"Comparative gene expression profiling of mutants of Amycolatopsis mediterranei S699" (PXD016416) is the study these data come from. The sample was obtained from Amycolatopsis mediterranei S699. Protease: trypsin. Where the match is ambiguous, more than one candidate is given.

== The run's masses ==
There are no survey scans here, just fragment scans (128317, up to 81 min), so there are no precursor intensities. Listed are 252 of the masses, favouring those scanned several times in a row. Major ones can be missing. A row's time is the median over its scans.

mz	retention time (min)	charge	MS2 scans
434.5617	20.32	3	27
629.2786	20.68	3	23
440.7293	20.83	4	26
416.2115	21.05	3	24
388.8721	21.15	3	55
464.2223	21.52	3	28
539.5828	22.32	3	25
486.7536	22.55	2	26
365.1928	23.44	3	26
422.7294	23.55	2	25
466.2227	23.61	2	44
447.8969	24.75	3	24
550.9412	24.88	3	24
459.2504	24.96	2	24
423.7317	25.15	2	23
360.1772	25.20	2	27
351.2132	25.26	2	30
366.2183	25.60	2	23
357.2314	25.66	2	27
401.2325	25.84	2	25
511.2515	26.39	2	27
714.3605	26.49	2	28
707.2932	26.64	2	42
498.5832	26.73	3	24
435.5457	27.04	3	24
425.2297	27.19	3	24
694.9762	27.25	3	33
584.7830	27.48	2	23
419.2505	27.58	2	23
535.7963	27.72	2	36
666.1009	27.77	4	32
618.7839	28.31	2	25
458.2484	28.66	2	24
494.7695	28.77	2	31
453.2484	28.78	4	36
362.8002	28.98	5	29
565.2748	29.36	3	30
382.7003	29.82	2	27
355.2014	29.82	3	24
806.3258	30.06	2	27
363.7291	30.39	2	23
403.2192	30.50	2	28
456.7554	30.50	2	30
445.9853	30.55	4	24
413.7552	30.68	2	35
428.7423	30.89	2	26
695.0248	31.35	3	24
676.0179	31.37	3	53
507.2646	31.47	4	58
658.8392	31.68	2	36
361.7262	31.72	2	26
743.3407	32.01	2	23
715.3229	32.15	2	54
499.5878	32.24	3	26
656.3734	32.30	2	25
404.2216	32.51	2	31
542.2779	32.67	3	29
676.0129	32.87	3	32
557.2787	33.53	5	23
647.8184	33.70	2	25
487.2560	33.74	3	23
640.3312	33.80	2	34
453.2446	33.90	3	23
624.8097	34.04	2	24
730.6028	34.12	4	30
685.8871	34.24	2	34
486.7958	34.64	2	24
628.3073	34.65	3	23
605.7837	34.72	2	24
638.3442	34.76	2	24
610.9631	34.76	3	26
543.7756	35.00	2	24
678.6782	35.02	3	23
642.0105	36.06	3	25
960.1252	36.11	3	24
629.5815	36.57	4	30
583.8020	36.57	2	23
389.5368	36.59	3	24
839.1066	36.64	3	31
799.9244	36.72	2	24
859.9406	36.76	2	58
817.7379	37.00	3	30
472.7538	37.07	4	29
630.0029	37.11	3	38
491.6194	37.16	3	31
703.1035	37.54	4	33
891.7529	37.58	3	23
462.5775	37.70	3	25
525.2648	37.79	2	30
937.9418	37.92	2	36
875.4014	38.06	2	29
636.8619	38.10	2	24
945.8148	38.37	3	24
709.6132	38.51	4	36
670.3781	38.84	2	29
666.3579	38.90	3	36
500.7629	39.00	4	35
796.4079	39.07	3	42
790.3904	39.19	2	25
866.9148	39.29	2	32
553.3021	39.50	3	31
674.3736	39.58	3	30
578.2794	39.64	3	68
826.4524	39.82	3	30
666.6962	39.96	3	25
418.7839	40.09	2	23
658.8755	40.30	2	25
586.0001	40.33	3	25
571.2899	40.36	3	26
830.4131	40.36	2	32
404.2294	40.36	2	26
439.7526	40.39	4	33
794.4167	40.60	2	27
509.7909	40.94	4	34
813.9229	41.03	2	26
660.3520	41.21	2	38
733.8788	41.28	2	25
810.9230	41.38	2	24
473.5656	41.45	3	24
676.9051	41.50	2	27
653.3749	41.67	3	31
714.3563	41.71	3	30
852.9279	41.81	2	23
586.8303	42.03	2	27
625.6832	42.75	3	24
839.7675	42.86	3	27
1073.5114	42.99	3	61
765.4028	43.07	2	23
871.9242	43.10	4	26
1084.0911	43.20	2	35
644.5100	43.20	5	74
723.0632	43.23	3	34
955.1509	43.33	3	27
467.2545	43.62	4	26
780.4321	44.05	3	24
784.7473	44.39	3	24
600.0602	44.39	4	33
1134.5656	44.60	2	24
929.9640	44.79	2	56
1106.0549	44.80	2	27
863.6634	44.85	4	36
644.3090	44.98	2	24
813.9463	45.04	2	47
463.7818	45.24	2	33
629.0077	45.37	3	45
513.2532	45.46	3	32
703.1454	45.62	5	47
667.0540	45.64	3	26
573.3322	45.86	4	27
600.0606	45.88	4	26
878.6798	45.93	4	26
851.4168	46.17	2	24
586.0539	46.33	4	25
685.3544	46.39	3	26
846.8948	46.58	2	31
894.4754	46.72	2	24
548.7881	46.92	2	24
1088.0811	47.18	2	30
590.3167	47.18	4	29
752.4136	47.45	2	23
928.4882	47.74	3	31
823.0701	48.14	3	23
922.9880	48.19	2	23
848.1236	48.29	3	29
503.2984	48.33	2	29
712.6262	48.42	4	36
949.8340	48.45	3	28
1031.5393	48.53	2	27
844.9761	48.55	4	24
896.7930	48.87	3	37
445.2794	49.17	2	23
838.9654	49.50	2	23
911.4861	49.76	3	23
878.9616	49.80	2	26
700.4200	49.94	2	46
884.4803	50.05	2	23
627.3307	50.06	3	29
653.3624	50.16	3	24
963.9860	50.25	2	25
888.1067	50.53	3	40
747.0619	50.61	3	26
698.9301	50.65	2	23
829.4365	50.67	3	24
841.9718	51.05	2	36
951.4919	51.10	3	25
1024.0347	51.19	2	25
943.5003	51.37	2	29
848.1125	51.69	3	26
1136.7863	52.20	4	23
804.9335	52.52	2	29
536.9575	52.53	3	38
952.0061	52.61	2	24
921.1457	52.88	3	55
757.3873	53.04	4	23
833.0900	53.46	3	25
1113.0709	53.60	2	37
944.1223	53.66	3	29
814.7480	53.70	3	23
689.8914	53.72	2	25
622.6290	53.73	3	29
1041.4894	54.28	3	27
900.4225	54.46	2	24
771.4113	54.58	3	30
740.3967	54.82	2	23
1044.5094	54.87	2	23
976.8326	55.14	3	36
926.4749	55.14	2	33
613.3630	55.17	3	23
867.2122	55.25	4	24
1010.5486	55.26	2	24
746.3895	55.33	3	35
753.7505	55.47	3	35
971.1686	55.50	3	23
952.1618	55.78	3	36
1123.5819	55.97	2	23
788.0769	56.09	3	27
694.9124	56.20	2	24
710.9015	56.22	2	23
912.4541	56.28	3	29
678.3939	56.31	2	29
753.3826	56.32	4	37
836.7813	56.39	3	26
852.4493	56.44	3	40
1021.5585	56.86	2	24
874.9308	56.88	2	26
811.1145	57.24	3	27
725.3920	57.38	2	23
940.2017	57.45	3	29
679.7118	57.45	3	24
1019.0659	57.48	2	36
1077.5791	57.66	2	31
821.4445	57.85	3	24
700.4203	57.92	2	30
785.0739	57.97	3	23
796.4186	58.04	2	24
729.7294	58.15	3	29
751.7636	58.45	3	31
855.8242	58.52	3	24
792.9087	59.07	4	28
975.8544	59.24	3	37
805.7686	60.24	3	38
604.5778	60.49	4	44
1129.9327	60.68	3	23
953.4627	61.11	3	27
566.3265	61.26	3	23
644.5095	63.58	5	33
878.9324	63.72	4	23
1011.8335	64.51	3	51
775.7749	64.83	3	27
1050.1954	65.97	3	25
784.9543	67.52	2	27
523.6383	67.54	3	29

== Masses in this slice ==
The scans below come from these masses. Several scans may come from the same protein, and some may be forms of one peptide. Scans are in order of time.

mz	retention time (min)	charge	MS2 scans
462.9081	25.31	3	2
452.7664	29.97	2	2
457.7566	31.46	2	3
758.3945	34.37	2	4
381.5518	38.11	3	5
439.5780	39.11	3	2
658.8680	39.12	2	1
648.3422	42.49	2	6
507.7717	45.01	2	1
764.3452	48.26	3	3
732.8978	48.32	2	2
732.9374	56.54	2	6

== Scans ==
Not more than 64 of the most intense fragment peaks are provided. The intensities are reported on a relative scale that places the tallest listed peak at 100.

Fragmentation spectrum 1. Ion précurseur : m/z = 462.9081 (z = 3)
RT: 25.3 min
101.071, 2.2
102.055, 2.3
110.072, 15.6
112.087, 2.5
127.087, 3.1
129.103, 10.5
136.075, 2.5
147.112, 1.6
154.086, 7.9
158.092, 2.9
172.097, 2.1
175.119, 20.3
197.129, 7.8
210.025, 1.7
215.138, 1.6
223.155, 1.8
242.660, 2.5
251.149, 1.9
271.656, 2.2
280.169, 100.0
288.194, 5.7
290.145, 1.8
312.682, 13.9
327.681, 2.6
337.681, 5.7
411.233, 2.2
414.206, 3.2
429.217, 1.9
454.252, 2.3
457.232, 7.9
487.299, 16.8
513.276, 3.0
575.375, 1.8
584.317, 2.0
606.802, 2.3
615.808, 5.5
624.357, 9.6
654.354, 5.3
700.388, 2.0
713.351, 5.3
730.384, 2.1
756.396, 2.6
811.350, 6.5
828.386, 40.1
Marked peaks: 175.119 y(1) +R; 290.145 y(2) +D; 280.169 y(4)²⁺ +IR; 337.681 y(5)²⁺ +D; 615.808 y(10)²⁺; 414.206 b(3) +REQ; 513.276 b(4) +V; 584.317 b(5) +A; 713.351 b(6) +E; 828.386 b(7) +D; 606.802 b(10)²⁺ +IRD; 158.092 y(1)-NH3; 429.217 y(3)-NH3; 271.656 y(4)-NH3²⁺; 811.350 b(7)-NH3; 457.232 p-NH3³⁺; 101.071 immonium Q; 102.055 immonium E; 112.087 immonium R-NH3
Best hit: REQVAEDIRDR
Confidence: 99%

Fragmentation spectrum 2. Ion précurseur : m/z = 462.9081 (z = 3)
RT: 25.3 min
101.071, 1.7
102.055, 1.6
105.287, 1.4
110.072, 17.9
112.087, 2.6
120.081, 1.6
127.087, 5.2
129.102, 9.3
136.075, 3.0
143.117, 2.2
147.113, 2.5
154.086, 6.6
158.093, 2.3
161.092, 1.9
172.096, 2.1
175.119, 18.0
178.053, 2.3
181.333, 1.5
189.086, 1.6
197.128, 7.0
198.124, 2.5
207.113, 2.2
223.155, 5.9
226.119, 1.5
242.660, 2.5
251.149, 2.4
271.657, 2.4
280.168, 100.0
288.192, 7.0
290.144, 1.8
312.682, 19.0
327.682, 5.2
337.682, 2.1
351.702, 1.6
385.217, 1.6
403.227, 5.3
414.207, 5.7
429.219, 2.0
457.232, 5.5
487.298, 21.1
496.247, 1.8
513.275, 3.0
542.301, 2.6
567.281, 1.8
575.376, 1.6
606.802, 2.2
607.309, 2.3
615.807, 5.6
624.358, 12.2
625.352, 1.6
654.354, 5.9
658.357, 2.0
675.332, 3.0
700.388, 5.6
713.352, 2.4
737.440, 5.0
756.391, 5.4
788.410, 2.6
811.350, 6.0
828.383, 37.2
Same precursor as scan 1 and at about the same time. The peaks in common include scan 1's b(6), b(7), b(10)²⁺, y(1), y(2), y(4)²⁺, y(5)²⁺ and y(10)²⁺.
Marked peaks: 175.119 y(1) +R; 290.144 y(2) +D; 280.168 y(4)²⁺ +IR; 337.682 y(5)²⁺ +D; 615.807 y(10)²⁺; 414.207 b(3) +REQ; 513.275 b(4) +V; 713.352 b(6) +AE; 828.383 b(7) +D; 606.802 b(10)²⁺ +IRD; 158.093 y(1)-NH3; 429.219 y(3)-NH3; 542.301 y(4)-NH3; 271.657 y(4)-NH3²⁺; 496.247 b(4)-NH3; 567.281 b(5)-NH3; 811.350 b(7)-NH3; 457.232 p-NH3³⁺; 385.217 internal DIR; 101.071 immonium Q; 102.055 immonium E; 112.087 immonium R-NH3; 607.309 b(10)²⁺ 13C
Best hit: REQVAEDIRDR
Confidence: 99%

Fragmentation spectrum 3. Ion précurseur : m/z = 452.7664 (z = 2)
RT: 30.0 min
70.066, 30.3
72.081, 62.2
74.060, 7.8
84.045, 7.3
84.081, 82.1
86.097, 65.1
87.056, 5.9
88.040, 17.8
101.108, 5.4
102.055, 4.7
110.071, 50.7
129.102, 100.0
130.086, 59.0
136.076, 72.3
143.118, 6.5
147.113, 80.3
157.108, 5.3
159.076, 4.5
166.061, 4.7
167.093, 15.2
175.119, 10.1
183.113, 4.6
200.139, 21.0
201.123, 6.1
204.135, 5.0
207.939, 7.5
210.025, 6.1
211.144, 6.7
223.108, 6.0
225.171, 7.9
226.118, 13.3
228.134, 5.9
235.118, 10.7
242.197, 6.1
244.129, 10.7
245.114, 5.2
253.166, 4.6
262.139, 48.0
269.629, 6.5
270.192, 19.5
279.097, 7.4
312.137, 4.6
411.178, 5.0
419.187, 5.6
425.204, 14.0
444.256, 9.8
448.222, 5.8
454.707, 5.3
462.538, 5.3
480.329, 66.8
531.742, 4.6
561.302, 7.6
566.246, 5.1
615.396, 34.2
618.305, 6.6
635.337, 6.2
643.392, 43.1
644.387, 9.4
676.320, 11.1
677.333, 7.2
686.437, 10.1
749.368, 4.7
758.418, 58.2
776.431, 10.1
Marked peaks: 147.113 y(1) +K; 262.139 y(2) +D; 425.204 y(3) +Y; 635.337 y(5) +PL; 270.192 b(2) +RL; 480.329 b(4) +PL; 643.392 b(5) +Y; 758.418 b(6) +D; 129.102 y(1)-H2O; 130.086 y(1)-NH3; 244.129 y(2)-H2O; 245.114 y(2)-NH3; 253.166 b(2)-NH3; 242.197 a(2); 615.396 a(5); 444.256 p-NH3²⁺; 211.144 internal LP; 279.097 internal YD; 70.066 immonium P; 84.081 immonium K-NH3; 86.097 immonium L/I; 88.040 immonium D; 101.108 immonium K; 136.076 immonium Y
Best hit: RLPLYDK
Confidence: 98%

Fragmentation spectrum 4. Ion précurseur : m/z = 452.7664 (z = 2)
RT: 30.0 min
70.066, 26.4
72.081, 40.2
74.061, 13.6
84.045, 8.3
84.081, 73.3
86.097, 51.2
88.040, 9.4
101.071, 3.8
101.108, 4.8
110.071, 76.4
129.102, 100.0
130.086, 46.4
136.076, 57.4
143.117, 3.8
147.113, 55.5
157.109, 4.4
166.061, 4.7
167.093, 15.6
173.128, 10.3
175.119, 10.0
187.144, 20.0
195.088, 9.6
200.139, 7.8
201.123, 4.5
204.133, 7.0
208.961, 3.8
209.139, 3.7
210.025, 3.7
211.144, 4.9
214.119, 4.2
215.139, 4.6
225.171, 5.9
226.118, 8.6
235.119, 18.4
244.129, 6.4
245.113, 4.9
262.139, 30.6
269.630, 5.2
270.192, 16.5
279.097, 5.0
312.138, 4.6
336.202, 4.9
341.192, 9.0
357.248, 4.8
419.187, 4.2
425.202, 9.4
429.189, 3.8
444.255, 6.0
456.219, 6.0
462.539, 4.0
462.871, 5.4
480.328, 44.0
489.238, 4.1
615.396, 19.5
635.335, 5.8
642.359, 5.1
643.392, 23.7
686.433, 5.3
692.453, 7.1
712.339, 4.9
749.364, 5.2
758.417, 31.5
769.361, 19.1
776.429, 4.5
Same precursor as scan 3 and at about the same time. The peaks in common include scan 3's b(2), b(4), b(5), b(6), y(1), y(2), y(3) and y(5).
Marked peaks: 147.113 y(1) +K; 262.139 y(2) +D; 425.202 y(3) +Y; 635.335 y(5) +PL; 270.192 b(2) +RL; 480.328 b(4) +PL; 643.392 b(5) +Y; 758.417 b(6) +D; 129.102 y(1)-H2O; 130.086 y(1)-NH3; 244.129 y(2)-H2O; 245.113 y(2)-NH3; 615.396 a(5); 444.255 p-NH3²⁺; 211.144 internal LP; 279.097 internal YD; 70.066 immonium P; 84.081 immonium K-NH3; 86.097 immonium L/I; 88.040 immonium D; 101.108 immonium K; 136.076 immonium Y
Best hit: RLPLYDK
Confidence: 98%

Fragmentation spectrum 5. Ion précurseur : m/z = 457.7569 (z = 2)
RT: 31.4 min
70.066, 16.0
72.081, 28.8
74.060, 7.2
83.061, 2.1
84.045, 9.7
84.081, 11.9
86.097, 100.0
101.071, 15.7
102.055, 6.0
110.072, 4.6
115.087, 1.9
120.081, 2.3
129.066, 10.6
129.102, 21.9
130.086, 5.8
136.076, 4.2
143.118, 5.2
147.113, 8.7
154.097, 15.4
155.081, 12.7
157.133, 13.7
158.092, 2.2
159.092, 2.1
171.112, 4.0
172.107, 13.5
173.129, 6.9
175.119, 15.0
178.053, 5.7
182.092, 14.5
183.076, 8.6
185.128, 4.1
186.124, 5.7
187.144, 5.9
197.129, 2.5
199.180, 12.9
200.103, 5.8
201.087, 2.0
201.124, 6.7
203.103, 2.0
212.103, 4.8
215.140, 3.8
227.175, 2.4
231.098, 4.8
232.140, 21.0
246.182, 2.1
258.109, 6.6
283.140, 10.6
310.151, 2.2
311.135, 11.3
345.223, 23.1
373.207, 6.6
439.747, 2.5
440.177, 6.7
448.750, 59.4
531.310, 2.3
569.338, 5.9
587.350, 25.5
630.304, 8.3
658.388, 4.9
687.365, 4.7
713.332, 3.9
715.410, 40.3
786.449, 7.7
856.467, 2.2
Marked peaks: 175.119 y(1) +R; 232.140 y(2) +G; 345.223 y(3) +L; 587.350 y(5) +EL; 658.388 y(6) +A; 715.410 y(7) +G; 786.449 y(8) +A; 200.103 b(2) +QA; 158.092 y(1)-NH3; 569.338 y(5)-H2O; 182.092 b(2)-H2O; 183.076 b(2)-NH3; 310.151 b(4)-H2O; 311.135 b(4)-NH3; 440.177 b(5)-NH3; 101.071 a(1); 172.107 a(2); 448.750 p-H2O²⁺; 129.066 internal AG; 143.118 internal LG-CO; 171.112 internal LG; 199.180 internal LL-CO; 201.087 internal AE; 227.175 internal LL; 258.109 internal GAE; 84.045 immonium E-H2O; 86.097 immonium L/I; 102.055 immonium E
Best hit: QAGAELLGR
Confidence: 99%

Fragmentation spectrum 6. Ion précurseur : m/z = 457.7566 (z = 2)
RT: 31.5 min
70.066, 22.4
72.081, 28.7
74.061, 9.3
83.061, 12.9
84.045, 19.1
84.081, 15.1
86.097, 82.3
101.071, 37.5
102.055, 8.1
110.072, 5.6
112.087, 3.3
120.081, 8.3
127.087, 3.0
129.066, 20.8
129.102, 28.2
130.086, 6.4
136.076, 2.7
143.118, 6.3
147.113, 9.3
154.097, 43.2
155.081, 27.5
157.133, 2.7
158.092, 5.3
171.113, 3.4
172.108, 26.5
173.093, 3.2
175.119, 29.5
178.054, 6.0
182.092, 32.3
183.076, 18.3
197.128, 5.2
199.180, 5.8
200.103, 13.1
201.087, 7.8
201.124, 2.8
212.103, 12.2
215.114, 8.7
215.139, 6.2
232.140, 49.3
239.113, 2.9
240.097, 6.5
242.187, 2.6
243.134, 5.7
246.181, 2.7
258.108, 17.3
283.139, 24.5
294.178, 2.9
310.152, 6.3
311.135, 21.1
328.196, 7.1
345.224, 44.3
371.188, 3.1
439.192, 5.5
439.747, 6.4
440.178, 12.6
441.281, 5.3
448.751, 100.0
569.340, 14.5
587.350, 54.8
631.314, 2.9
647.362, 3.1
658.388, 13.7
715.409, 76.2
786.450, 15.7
Same precursor as scan 5 and at about the same time. Shared peaks include scan 5's b(2), y(1), y(2), y(3), y(5), y(6), y(7) and y(8).
Marked peaks: 175.119 y(1) +R; 232.140 y(2) +G; 345.224 y(3) +L; 587.350 y(5) +EL; 294.178 y(5)²⁺; 658.388 y(6) +A; 715.409 y(7) +G; 786.450 y(8) +A; 200.103 b(2) +QA; 158.092 y(1)-NH3; 215.114 y(2)-NH3; 328.196 y(3)-NH3; 441.281 y(4)-NH3; 569.340 y(5)-H2O; 182.092 b(2)-H2O; 183.076 b(2)-NH3; 239.113 b(3)-H2O; 240.097 b(3)-NH3; 310.152 b(4)-H2O; 311.135 b(4)-NH3; 439.192 b(5)-H2O; 440.178 b(5)-NH3; 101.071 a(1); 172.108 a(2); 448.751 p-H2O²⁺; 129.066 internal AG; 143.118 internal LG-CO; 171.113 internal LG; 173.093 internal AE-CO; 201.087 internal AE; 215.139 internal EL-CO; 243.134 internal EL; 258.108 internal GAE; 84.045 immonium E-H2O; 86.097 immonium L/I; 102.055 immonium E; 112.087 immonium R-NH3
Best hit: QAGAELLGR
Confidence: 99%

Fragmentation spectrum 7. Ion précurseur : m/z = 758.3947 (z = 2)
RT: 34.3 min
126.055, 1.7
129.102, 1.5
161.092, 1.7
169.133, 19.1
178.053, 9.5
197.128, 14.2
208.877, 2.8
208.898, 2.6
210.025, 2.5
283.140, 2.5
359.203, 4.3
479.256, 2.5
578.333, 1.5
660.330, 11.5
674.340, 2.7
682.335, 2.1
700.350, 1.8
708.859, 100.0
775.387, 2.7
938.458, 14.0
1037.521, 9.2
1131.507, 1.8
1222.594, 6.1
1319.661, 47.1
Marked peaks: 359.203 y(3) +SPR; 674.340 y(6) +SVE; 775.387 y(7) +T; 938.458 y(8) +Y; 1037.521 y(9) +V; 1222.594 y(11) +GQ; 1319.661 y(12) +P; 660.330 y(12)²⁺; 708.859 y(13)²⁺ +P; 197.128 b(2) +VP; 479.256 b(5) +PGQ; 578.333 b(6) +V; 700.350 y(13)-NH3²⁺; 169.133 a(2); 283.140 internal PGQ
Best hit: VPPGQVYTSVESPR
Confidence: 99%

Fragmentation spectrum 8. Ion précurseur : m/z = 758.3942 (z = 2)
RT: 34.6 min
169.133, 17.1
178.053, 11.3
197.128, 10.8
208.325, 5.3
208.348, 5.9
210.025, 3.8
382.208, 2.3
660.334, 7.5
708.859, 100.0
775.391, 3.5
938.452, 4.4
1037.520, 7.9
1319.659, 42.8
The same precursor as scan 7 and at about the same time. Recurring here: scan 7's b(2), y(7), y(8), y(9), y(12), y(12)²⁺ and y(13)²⁺.
Marked peaks: 775.391 y(7); 938.452 y(8) +Y; 1037.520 y(9) +V; 1319.659 y(12) +PGQ; 660.334 y(12)²⁺; 708.859 y(13)²⁺ +P; 197.128 b(2) +VP; 169.133 a(2); 382.208 internal PGQV
Best hit: VPPGQVYTSVESPR
Confidence: 90%

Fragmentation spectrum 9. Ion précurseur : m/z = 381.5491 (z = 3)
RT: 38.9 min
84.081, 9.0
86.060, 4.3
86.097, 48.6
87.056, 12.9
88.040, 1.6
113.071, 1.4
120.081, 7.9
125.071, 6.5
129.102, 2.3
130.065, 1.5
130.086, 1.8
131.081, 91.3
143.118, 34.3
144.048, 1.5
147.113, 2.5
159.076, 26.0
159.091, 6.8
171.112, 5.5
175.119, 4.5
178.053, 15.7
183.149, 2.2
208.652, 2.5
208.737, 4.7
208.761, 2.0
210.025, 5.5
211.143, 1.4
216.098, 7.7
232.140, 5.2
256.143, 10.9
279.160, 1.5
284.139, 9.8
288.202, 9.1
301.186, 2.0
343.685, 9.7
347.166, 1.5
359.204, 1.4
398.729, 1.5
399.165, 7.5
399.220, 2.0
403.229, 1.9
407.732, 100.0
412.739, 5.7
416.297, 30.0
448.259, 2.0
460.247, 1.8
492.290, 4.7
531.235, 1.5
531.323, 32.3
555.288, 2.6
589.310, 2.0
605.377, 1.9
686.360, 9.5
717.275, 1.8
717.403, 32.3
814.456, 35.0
Marked peaks: 147.113 y(1) +K; 416.297 y(3) +LR; 208.652 y(3)²⁺; 531.323 y(4) +D; 717.403 y(5) +W; 359.204 y(5)²⁺; 814.456 y(6) +P; 407.732 y(6)²⁺; 159.076 b(2) +SA; 216.098 b(3) +G; 129.102 y(1)-H2O; 130.086 y(1)-NH3; 398.729 y(6)-H2O²⁺; 399.220 y(6)-NH3²⁺; 131.081 a(2); 143.118 internal GL-CO; 171.112 internal GL; 183.149 internal LP-CO; 211.143 internal LP; 256.143 internal PW-CO; 284.139 internal PW; 399.165 internal PWD; 84.081 immonium K-NH3; 86.097 immonium L/I; 88.040 immonium D; 159.091 immonium W
Best hit: SAGLPWDLRK
Confidence: 99%

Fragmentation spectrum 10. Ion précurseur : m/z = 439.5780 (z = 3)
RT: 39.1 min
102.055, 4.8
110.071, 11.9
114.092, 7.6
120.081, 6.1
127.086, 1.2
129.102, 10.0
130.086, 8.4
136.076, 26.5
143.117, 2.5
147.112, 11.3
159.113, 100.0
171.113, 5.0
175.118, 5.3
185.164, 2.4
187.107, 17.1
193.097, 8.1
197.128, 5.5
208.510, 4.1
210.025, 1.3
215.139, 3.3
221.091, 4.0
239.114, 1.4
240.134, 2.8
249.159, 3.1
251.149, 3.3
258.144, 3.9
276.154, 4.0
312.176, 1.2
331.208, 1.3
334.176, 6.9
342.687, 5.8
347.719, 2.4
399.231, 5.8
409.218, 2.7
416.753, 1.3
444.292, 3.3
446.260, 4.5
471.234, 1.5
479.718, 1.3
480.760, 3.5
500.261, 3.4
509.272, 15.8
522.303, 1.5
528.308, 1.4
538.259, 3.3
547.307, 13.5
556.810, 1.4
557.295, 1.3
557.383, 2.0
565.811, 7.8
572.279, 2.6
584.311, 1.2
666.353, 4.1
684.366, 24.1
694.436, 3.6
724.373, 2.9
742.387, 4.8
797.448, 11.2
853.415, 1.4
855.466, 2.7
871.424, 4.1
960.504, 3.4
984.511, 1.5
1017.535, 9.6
Marked peaks: 147.112 y(1) +K; 276.154 y(2) +E; 446.260 y(4) +GI; 547.307 y(5) +T; 684.366 y(6) +H; 342.687 y(6)²⁺; 797.448 y(7) +L; 399.231 y(7)²⁺; 960.504 y(8) +Y; 480.760 y(8)²⁺; 1017.535 y(9) +G; 509.272 y(9)²⁺; 565.811 y(10)²⁺ +I; 187.107 b(2) +SV; 129.102 y(1)-H2O; 130.086 y(1)-NH3; 258.144 y(2)-H2O; 666.353 y(6)-H2O; 334.176 y(6)-NH3²⁺; 500.261 y(9)-H2O²⁺; 556.810 y(10)-H2O²⁺; 557.295 y(10)-NH3²⁺; 159.113 a(2); 143.117 internal IG-CO; 171.113 internal IG; 193.097 internal GY-CO; 221.091 internal GY; 239.114 internal HT; 251.149 internal LH; 409.218 internal LHTG; 471.234 internal GYLH; 102.055 immonium E; 110.071 immonium H; 136.076 immonium Y
Best hit: SVIGYLHTGIEK
Confidence: 99%

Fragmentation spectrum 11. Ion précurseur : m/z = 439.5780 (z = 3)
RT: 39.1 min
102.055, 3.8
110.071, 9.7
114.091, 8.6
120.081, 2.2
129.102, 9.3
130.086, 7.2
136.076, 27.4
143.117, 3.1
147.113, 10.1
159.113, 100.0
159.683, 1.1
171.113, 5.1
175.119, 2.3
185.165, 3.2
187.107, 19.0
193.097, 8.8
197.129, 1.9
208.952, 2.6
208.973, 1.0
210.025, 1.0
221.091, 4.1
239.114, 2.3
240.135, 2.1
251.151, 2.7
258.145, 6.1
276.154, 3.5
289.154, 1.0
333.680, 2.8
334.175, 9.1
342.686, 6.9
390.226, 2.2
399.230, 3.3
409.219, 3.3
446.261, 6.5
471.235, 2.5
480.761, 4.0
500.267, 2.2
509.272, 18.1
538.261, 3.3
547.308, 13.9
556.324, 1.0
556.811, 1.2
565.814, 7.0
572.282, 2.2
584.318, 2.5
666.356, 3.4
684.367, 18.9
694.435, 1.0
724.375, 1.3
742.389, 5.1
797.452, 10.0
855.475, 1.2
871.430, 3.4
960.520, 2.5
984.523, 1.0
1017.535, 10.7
The same precursor as scan 10 and at about the same time. The peaks in common include scan 10's y(6)²⁺, y(7), y(7)²⁺, y(8), y(8)²⁺, y(9), y(9)²⁺ and y(10)²⁺.
Marked peaks: 147.113 y(1) +K; 276.154 y(2) +E; 446.261 y(4) +GI; 547.308 y(5) +T; 684.367 y(6) +H; 342.686 y(6)²⁺; 797.452 y(7) +L; 399.230 y(7)²⁺; 960.520 y(8) +Y; 480.761 y(8)²⁺; 1017.535 y(9) +G; 509.272 y(9)²⁺; 565.814 y(10)²⁺ +I; 187.107 b(2) +SV; 129.102 y(1)-H2O; 130.086 y(1)-NH3; 258.145 y(2)-H2O; 666.356 y(6)-H2O; 333.680 y(6)-H2O²⁺; 334.175 y(6)-NH3²⁺; 390.226 y(7)-H2O²⁺; 500.267 y(9)-H2O²⁺; 556.811 y(10)-H2O²⁺; 159.113 a(2); 143.117 internal IG-CO; 171.113 internal IG; 193.097 internal GY-CO; 221.091 internal GY; 239.114 internal HT; 251.151 internal LH; 409.219 internal LHTG; 471.235 internal GYLH; 102.055 immonium E; 110.071 immonium H; 136.076 immonium Y
Best hit: SVIGYLHTGIEK
Confidence: 99%

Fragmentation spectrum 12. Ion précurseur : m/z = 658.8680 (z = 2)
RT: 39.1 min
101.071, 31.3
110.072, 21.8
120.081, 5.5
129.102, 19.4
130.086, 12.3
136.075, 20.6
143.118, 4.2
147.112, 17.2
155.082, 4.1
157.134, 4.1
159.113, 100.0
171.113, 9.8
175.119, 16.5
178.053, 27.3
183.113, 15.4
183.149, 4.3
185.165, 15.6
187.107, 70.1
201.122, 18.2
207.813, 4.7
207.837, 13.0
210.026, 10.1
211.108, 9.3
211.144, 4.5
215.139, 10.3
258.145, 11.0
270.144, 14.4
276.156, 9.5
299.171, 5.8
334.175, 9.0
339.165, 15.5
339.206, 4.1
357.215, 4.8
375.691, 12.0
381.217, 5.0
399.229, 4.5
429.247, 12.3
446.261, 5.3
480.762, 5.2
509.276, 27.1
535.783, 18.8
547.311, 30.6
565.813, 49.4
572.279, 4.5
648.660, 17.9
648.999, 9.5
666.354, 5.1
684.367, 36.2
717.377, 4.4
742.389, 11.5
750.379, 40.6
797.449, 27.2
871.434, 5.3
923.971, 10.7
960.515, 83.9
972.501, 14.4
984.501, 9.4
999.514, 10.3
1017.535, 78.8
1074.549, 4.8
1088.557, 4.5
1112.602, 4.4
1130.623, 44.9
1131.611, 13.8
Same neutral mass as scan 10, at another charge and at about the same time. The peaks in common include that scan's y(6), y(7), y(7)²⁺, y(8), y(8)²⁺, y(9), y(9)²⁺ and y(10)²⁺.
Marked peaks: 147.112 y(1) +K; 276.156 y(2) +E; 446.261 y(4) +GI; 547.311 y(5) +T; 684.367 y(6) +H; 797.449 y(7) +L; 399.229 y(7)²⁺; 960.515 y(8) +Y; 480.762 y(8)²⁺; 1017.535 y(9) +G; 509.276 y(9)²⁺; 1130.623 y(10) +I; 565.813 y(10)²⁺; 187.107 b(2) +SV; 357.215 b(4) +IG; 129.102 y(1)-H2O; 130.086 y(1)-NH3; 258.145 y(2)-H2O; 666.354 y(6)-H2O; 334.175 y(6)-NH3²⁺; 999.514 y(9)-H2O; 1112.602 y(10)-H2O; 339.206 b(4)-H2O; 159.113 a(2); 143.118 internal IG-CO; 171.113 internal IG; 110.072 immonium H; 136.075 immonium Y
Best hit: SVIGYLHTGIEK
Confidence: 90%

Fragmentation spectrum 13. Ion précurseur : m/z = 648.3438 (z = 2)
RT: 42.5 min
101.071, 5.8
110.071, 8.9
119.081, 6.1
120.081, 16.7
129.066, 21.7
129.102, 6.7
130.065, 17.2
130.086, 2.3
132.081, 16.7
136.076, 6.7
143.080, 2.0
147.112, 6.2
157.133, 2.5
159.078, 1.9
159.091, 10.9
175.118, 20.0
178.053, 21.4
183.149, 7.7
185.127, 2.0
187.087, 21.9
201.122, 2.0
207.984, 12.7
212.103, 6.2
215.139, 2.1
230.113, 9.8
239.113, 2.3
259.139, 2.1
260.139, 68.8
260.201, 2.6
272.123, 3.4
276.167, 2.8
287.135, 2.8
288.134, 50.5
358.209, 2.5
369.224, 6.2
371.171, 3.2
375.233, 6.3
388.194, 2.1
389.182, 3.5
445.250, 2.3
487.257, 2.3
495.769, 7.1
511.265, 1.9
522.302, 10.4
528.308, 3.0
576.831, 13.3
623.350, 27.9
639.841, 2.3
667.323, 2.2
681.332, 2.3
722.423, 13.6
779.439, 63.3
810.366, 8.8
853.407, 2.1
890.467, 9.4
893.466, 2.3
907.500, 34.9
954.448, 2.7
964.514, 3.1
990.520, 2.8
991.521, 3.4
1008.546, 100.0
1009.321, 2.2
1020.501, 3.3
Marked peaks: 175.118 y(1) +R; 276.167 y(2) +T; 375.233 y(3) +V; 522.302 y(4) +F; 623.350 y(5) +T; 722.423 y(6) +V; 779.439 y(7) +G; 907.500 y(8) +Q; 1008.546 y(9) +T; 288.134 b(2) +TW; 389.182 b(3) +T; 259.139 y(2)-NH3; 358.209 y(3)-NH3; 890.467 y(8)-NH3; 445.250 y(8)-H2O²⁺; 991.521 y(9)-NH3; 495.769 y(9)-H2O²⁺; 371.171 b(3)-H2O; 260.139 a(2); 201.122 internal VT; 212.103 internal TQ-H2O; 230.113 internal TQ; 287.135 internal TQG; 101.071 immonium Q; 120.081 immonium F; 159.091 immonium W
Best hit: TWTQGVTFVTR
Confidence: 99%

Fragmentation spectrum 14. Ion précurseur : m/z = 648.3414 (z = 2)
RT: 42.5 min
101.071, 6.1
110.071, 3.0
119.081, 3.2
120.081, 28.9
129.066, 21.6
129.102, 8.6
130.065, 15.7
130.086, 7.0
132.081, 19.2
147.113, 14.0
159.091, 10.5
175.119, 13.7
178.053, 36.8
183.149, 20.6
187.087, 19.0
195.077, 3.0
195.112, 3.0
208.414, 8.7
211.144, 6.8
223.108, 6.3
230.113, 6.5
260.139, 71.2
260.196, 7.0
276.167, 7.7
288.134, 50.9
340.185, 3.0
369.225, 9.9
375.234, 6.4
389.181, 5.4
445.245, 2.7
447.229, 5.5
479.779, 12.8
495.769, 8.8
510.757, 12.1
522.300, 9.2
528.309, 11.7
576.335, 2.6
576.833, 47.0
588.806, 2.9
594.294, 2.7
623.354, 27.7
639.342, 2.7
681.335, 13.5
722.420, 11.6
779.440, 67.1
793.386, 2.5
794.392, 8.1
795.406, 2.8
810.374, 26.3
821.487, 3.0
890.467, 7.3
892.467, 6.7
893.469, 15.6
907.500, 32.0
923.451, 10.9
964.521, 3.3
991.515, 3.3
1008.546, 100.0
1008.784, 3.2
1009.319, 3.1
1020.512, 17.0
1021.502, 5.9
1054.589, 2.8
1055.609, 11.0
Same precursor as scan 13 and at about the same time. Recurring here: scan 13's y(2), y(3), y(4), y(5), y(6), y(7), y(8) and y(9).
Marked peaks: 175.119 y(1) +R; 276.167 y(2) +T; 375.234 y(3) +V; 522.300 y(4) +F; 623.354 y(5) +T; 722.420 y(6) +V; 779.440 y(7) +G; 907.500 y(8) +Q; 1008.546 y(9) +T; 288.134 b(2) +TW; 389.181 b(3) +T; 1020.512 b(9); 890.467 y(8)-NH3; 445.245 y(8)-H2O²⁺; 991.515 y(9)-NH3; 495.769 y(9)-H2O²⁺; 588.806 y(10)-H2O²⁺; 260.139 a(2); 639.342 p-H2O²⁺; 230.113 internal TQ; 101.071 immonium Q; 120.081 immonium F; 159.091 immonium W
Best hit: TWTQGVTFVTR
Confidence: 99%
Likely interfering peptide: AGFPIESFSGQR, charge 2, m/z 648.32; its peaks: 129.066 b(2); 447.229 y(4); 594.294 y(5); 681.335 y(6); 810.374 y(7); 923.451 y(8)

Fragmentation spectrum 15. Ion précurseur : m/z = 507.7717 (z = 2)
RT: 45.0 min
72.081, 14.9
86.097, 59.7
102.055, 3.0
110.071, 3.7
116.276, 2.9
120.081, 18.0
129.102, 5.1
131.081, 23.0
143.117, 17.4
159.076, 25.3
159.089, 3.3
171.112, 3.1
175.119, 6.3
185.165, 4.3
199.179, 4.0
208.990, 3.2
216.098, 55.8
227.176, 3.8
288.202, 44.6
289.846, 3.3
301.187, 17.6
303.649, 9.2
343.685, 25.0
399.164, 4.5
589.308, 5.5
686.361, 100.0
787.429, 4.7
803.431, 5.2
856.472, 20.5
Against scan 9, the neutral mass is about 128.10 Da lighter. Shared peaks include scan 9's b(2) and b(3). Moved by the same mass, divided by the ion's charge: scan 9's y(3) to 288.202 (y(2) here), y(5) to 589.308 (y(4) here), y(6) to 686.361 (y(5) here), y(6)²⁺ to 343.685 (y(5)²⁺ here).
Marked peaks: 175.119 y(1) +R; 288.202 y(2) +L; 589.308 y(4) +WD; 686.361 y(5) +P; 343.685 y(5)²⁺; 856.472 y(7) +GL; 159.076 b(2) +SA; 216.098 b(3) +G; 131.081 a(2); 143.117 internal GL-CO; 171.112 internal GL; 399.164 internal PWD; 86.097 immonium L/I; 159.089 immonium W
Best hit: SAGLPWDLR
Confidence: 99%

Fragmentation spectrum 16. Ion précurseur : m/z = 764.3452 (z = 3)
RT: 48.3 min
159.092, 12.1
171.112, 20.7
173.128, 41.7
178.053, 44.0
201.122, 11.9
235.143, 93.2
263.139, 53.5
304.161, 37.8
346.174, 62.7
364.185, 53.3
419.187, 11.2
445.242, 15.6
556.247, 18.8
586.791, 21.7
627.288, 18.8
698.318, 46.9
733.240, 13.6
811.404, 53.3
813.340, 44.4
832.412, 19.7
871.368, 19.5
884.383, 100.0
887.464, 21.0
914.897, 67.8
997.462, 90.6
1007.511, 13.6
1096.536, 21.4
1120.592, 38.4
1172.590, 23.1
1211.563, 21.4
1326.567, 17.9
Marked peaks: 304.161 y(2) +ER; 419.187 y(3) +D; 556.247 y(4) +H; 627.288 y(5) +A; 698.318 y(6) +A; 813.340 y(7) +D; 884.383 y(8) +A; 997.462 y(9) +I; 1096.536 y(10) +V; 1211.563 y(11) +D; 871.368 y(16)²⁺; 914.897 y(17)²⁺ +S; 263.139 b(2) +VY; 364.185 b(3) +T; 346.174 b(3)-H2O; 445.242 b(4)-H2O; 235.143 a(2); 173.128 internal TV-CO; 201.122 internal TV; 159.092 immonium W
Best hit: VYTVSGGDWDDVIADAAHDER
Confidence: 99%

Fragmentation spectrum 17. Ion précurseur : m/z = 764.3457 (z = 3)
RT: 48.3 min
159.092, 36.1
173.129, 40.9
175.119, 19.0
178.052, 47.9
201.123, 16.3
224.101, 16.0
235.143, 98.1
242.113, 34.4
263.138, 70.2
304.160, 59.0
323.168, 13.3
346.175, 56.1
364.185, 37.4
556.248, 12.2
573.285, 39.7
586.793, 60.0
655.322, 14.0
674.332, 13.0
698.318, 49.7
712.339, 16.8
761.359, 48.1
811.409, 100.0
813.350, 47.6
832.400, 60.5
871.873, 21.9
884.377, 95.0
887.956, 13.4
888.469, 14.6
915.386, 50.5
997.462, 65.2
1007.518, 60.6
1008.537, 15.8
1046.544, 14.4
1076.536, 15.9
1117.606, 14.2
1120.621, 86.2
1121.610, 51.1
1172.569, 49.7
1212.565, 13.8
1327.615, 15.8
The same precursor as scan 16 and at about the same time. Shared peaks include that scan's b(2), b(3), y(2), y(4), y(6), y(7), y(8) and y(9).
Marked peaks: 175.119 y(1) +R; 304.160 y(2) +E; 556.248 y(4) +HD; 698.318 y(6) +AA; 813.350 y(7) +D; 884.377 y(8) +A; 997.462 y(9) +I; 263.138 b(2) +VY; 364.185 b(3) +T; 346.175 b(3)-H2O; 761.359 b(8)-H2O; 235.143 a(2); 173.129 internal TV-CO; 201.123 internal TV; 159.092 immonium W
Best hit: VYTVSGGDWDDVIADAAHDER
Confidence: 90%
Likely interfering peptide: DLFAAHGVPVLPGSVASTPEEAK, charge 3, m/z 764.73; its peaks: 573.285 y(5); 655.322 b(6); 674.332 y(6); 712.339 b(7); 811.409 b(8); 832.400 y(8); 1172.569 y(12)

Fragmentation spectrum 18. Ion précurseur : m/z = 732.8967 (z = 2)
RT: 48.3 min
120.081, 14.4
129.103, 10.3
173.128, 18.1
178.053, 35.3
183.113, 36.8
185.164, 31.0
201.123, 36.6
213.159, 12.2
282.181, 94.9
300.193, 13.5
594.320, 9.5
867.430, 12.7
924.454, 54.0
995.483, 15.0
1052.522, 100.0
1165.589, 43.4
Marked peaks: 594.320 y(6); 867.430 y(8) +SW; 924.454 y(9) +G; 995.483 y(10) +A; 1052.522 y(11) +G; 1165.589 y(12) +L; 201.123 b(2) +VT; 300.193 b(3) +V; 129.103 y(1)-H2O; 183.113 b(2)-H2O; 282.181 b(3)-H2O; 173.128 a(2); 185.164 internal VL-CO; 213.159 internal VL; 120.081 immonium F
Best hit: VTVLGAGSWGTAFAK
Confidence: 99%

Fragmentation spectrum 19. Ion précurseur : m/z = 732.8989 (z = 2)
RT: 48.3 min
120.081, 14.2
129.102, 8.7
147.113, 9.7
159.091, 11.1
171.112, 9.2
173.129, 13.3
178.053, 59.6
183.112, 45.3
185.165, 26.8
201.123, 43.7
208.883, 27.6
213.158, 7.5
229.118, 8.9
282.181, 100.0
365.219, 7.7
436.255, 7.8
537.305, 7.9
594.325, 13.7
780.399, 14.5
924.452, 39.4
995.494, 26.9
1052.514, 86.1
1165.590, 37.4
The same precursor as scan 18 and at about the same time. The peaks in common include that scan's b(2), y(6), y(9), y(10), y(11) and y(12).
Marked peaks: 147.113 y(1) +K; 365.219 y(3) +FA; 436.255 y(4) +A; 537.305 y(5) +T; 594.325 y(6) +G; 780.399 y(7) +W; 924.452 y(9) +GS; 995.494 y(10) +A; 1052.514 y(11) +G; 1165.590 y(12) +L; 201.123 b(2) +VT; 129.102 y(1)-H2O; 183.112 b(2)-H2O; 282.181 b(3)-H2O; 173.129 a(2); 171.112 internal LG; 185.165 internal VL-CO; 213.158 internal VL; 120.081 immonium F; 159.091 immonium W
Best hit: VTVLGAGSWGTAFAK
Confidence: 99%

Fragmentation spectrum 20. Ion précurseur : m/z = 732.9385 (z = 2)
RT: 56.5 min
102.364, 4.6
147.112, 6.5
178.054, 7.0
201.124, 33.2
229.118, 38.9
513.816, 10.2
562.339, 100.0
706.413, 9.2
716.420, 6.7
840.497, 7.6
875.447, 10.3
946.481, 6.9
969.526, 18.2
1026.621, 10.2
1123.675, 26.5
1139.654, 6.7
Marked peaks: 147.112 y(1) +K; 1026.621 y(10); 513.816 y(10)²⁺; 1123.675 y(11) +P; 562.339 y(11)²⁺; 229.118 b(2) +DL; 201.124 a(2)
Best hit: DLLPPDAILVSLAK
Confidence: 90%

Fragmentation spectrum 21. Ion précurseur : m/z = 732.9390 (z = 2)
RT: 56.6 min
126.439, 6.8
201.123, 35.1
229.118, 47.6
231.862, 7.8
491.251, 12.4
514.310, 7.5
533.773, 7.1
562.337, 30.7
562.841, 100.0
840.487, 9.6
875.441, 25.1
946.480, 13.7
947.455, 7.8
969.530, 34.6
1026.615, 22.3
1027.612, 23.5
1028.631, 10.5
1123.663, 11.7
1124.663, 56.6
The same precursor as scan 20 and at about the same time. Recurring here: scan 20's b(2), y(10), y(11) and y(11)²⁺.
Marked peaks: 1026.615 y(10); 1123.663 y(11) +P; 562.337 y(11)²⁺; 229.118 b(2) +DL; 201.123 a(2); 1027.612 y(10) 13C
Best hit: DLLPPDAILVSLAK
Confidence: 60%

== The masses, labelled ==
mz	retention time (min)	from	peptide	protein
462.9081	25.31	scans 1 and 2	REQVAEDIRDR	gpsA
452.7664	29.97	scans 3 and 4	RLPLYDK	nuoD
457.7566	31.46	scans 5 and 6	QAGAELLGR	gpsA
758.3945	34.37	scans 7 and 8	VPPGQVYTSVESPR	nuoD
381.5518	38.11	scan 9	SAGLPWDLRK	nuoD
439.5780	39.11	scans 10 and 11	SVIGYLHTGIEK	nuoD
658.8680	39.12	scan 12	SVIGYLHTGIEK	nuoD
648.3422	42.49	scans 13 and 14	TWTQGVTFVTR	nuoD
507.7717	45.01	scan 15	SAGLPWDLR	nuoD
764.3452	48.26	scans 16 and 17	VYTVSGGDWDDVIADAAHDER	nuoD
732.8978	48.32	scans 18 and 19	VTVLGAGSWGTAFAK	gpsA
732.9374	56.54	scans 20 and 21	DLLPPDAILVSLAK	gpsA

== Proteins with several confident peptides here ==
- Scans 1, 2, 5, 6, 18, 19 and 20: 4 peptides of Glycerol-3-phosphate dehydrogenase [NAD(P)+] (gpsA, A0A9R0NT76). These scans cover residues 8-22, 37-47, 97-110 and 323-331 of its 338 residues. Scan 21 may belong here too.
- Scans 3, 4, 7, 8, 9, 10, 11, 12, 13, 14, 15, 16 and 17: 7 peptides of NADH-quinone oxidoreductase subunit D (nuoD, A0A9R0U5Z0). These scans cover residues 40-60, 92-103, 109-119, 235-241, 276-285 and 388-401 of its 460 residues.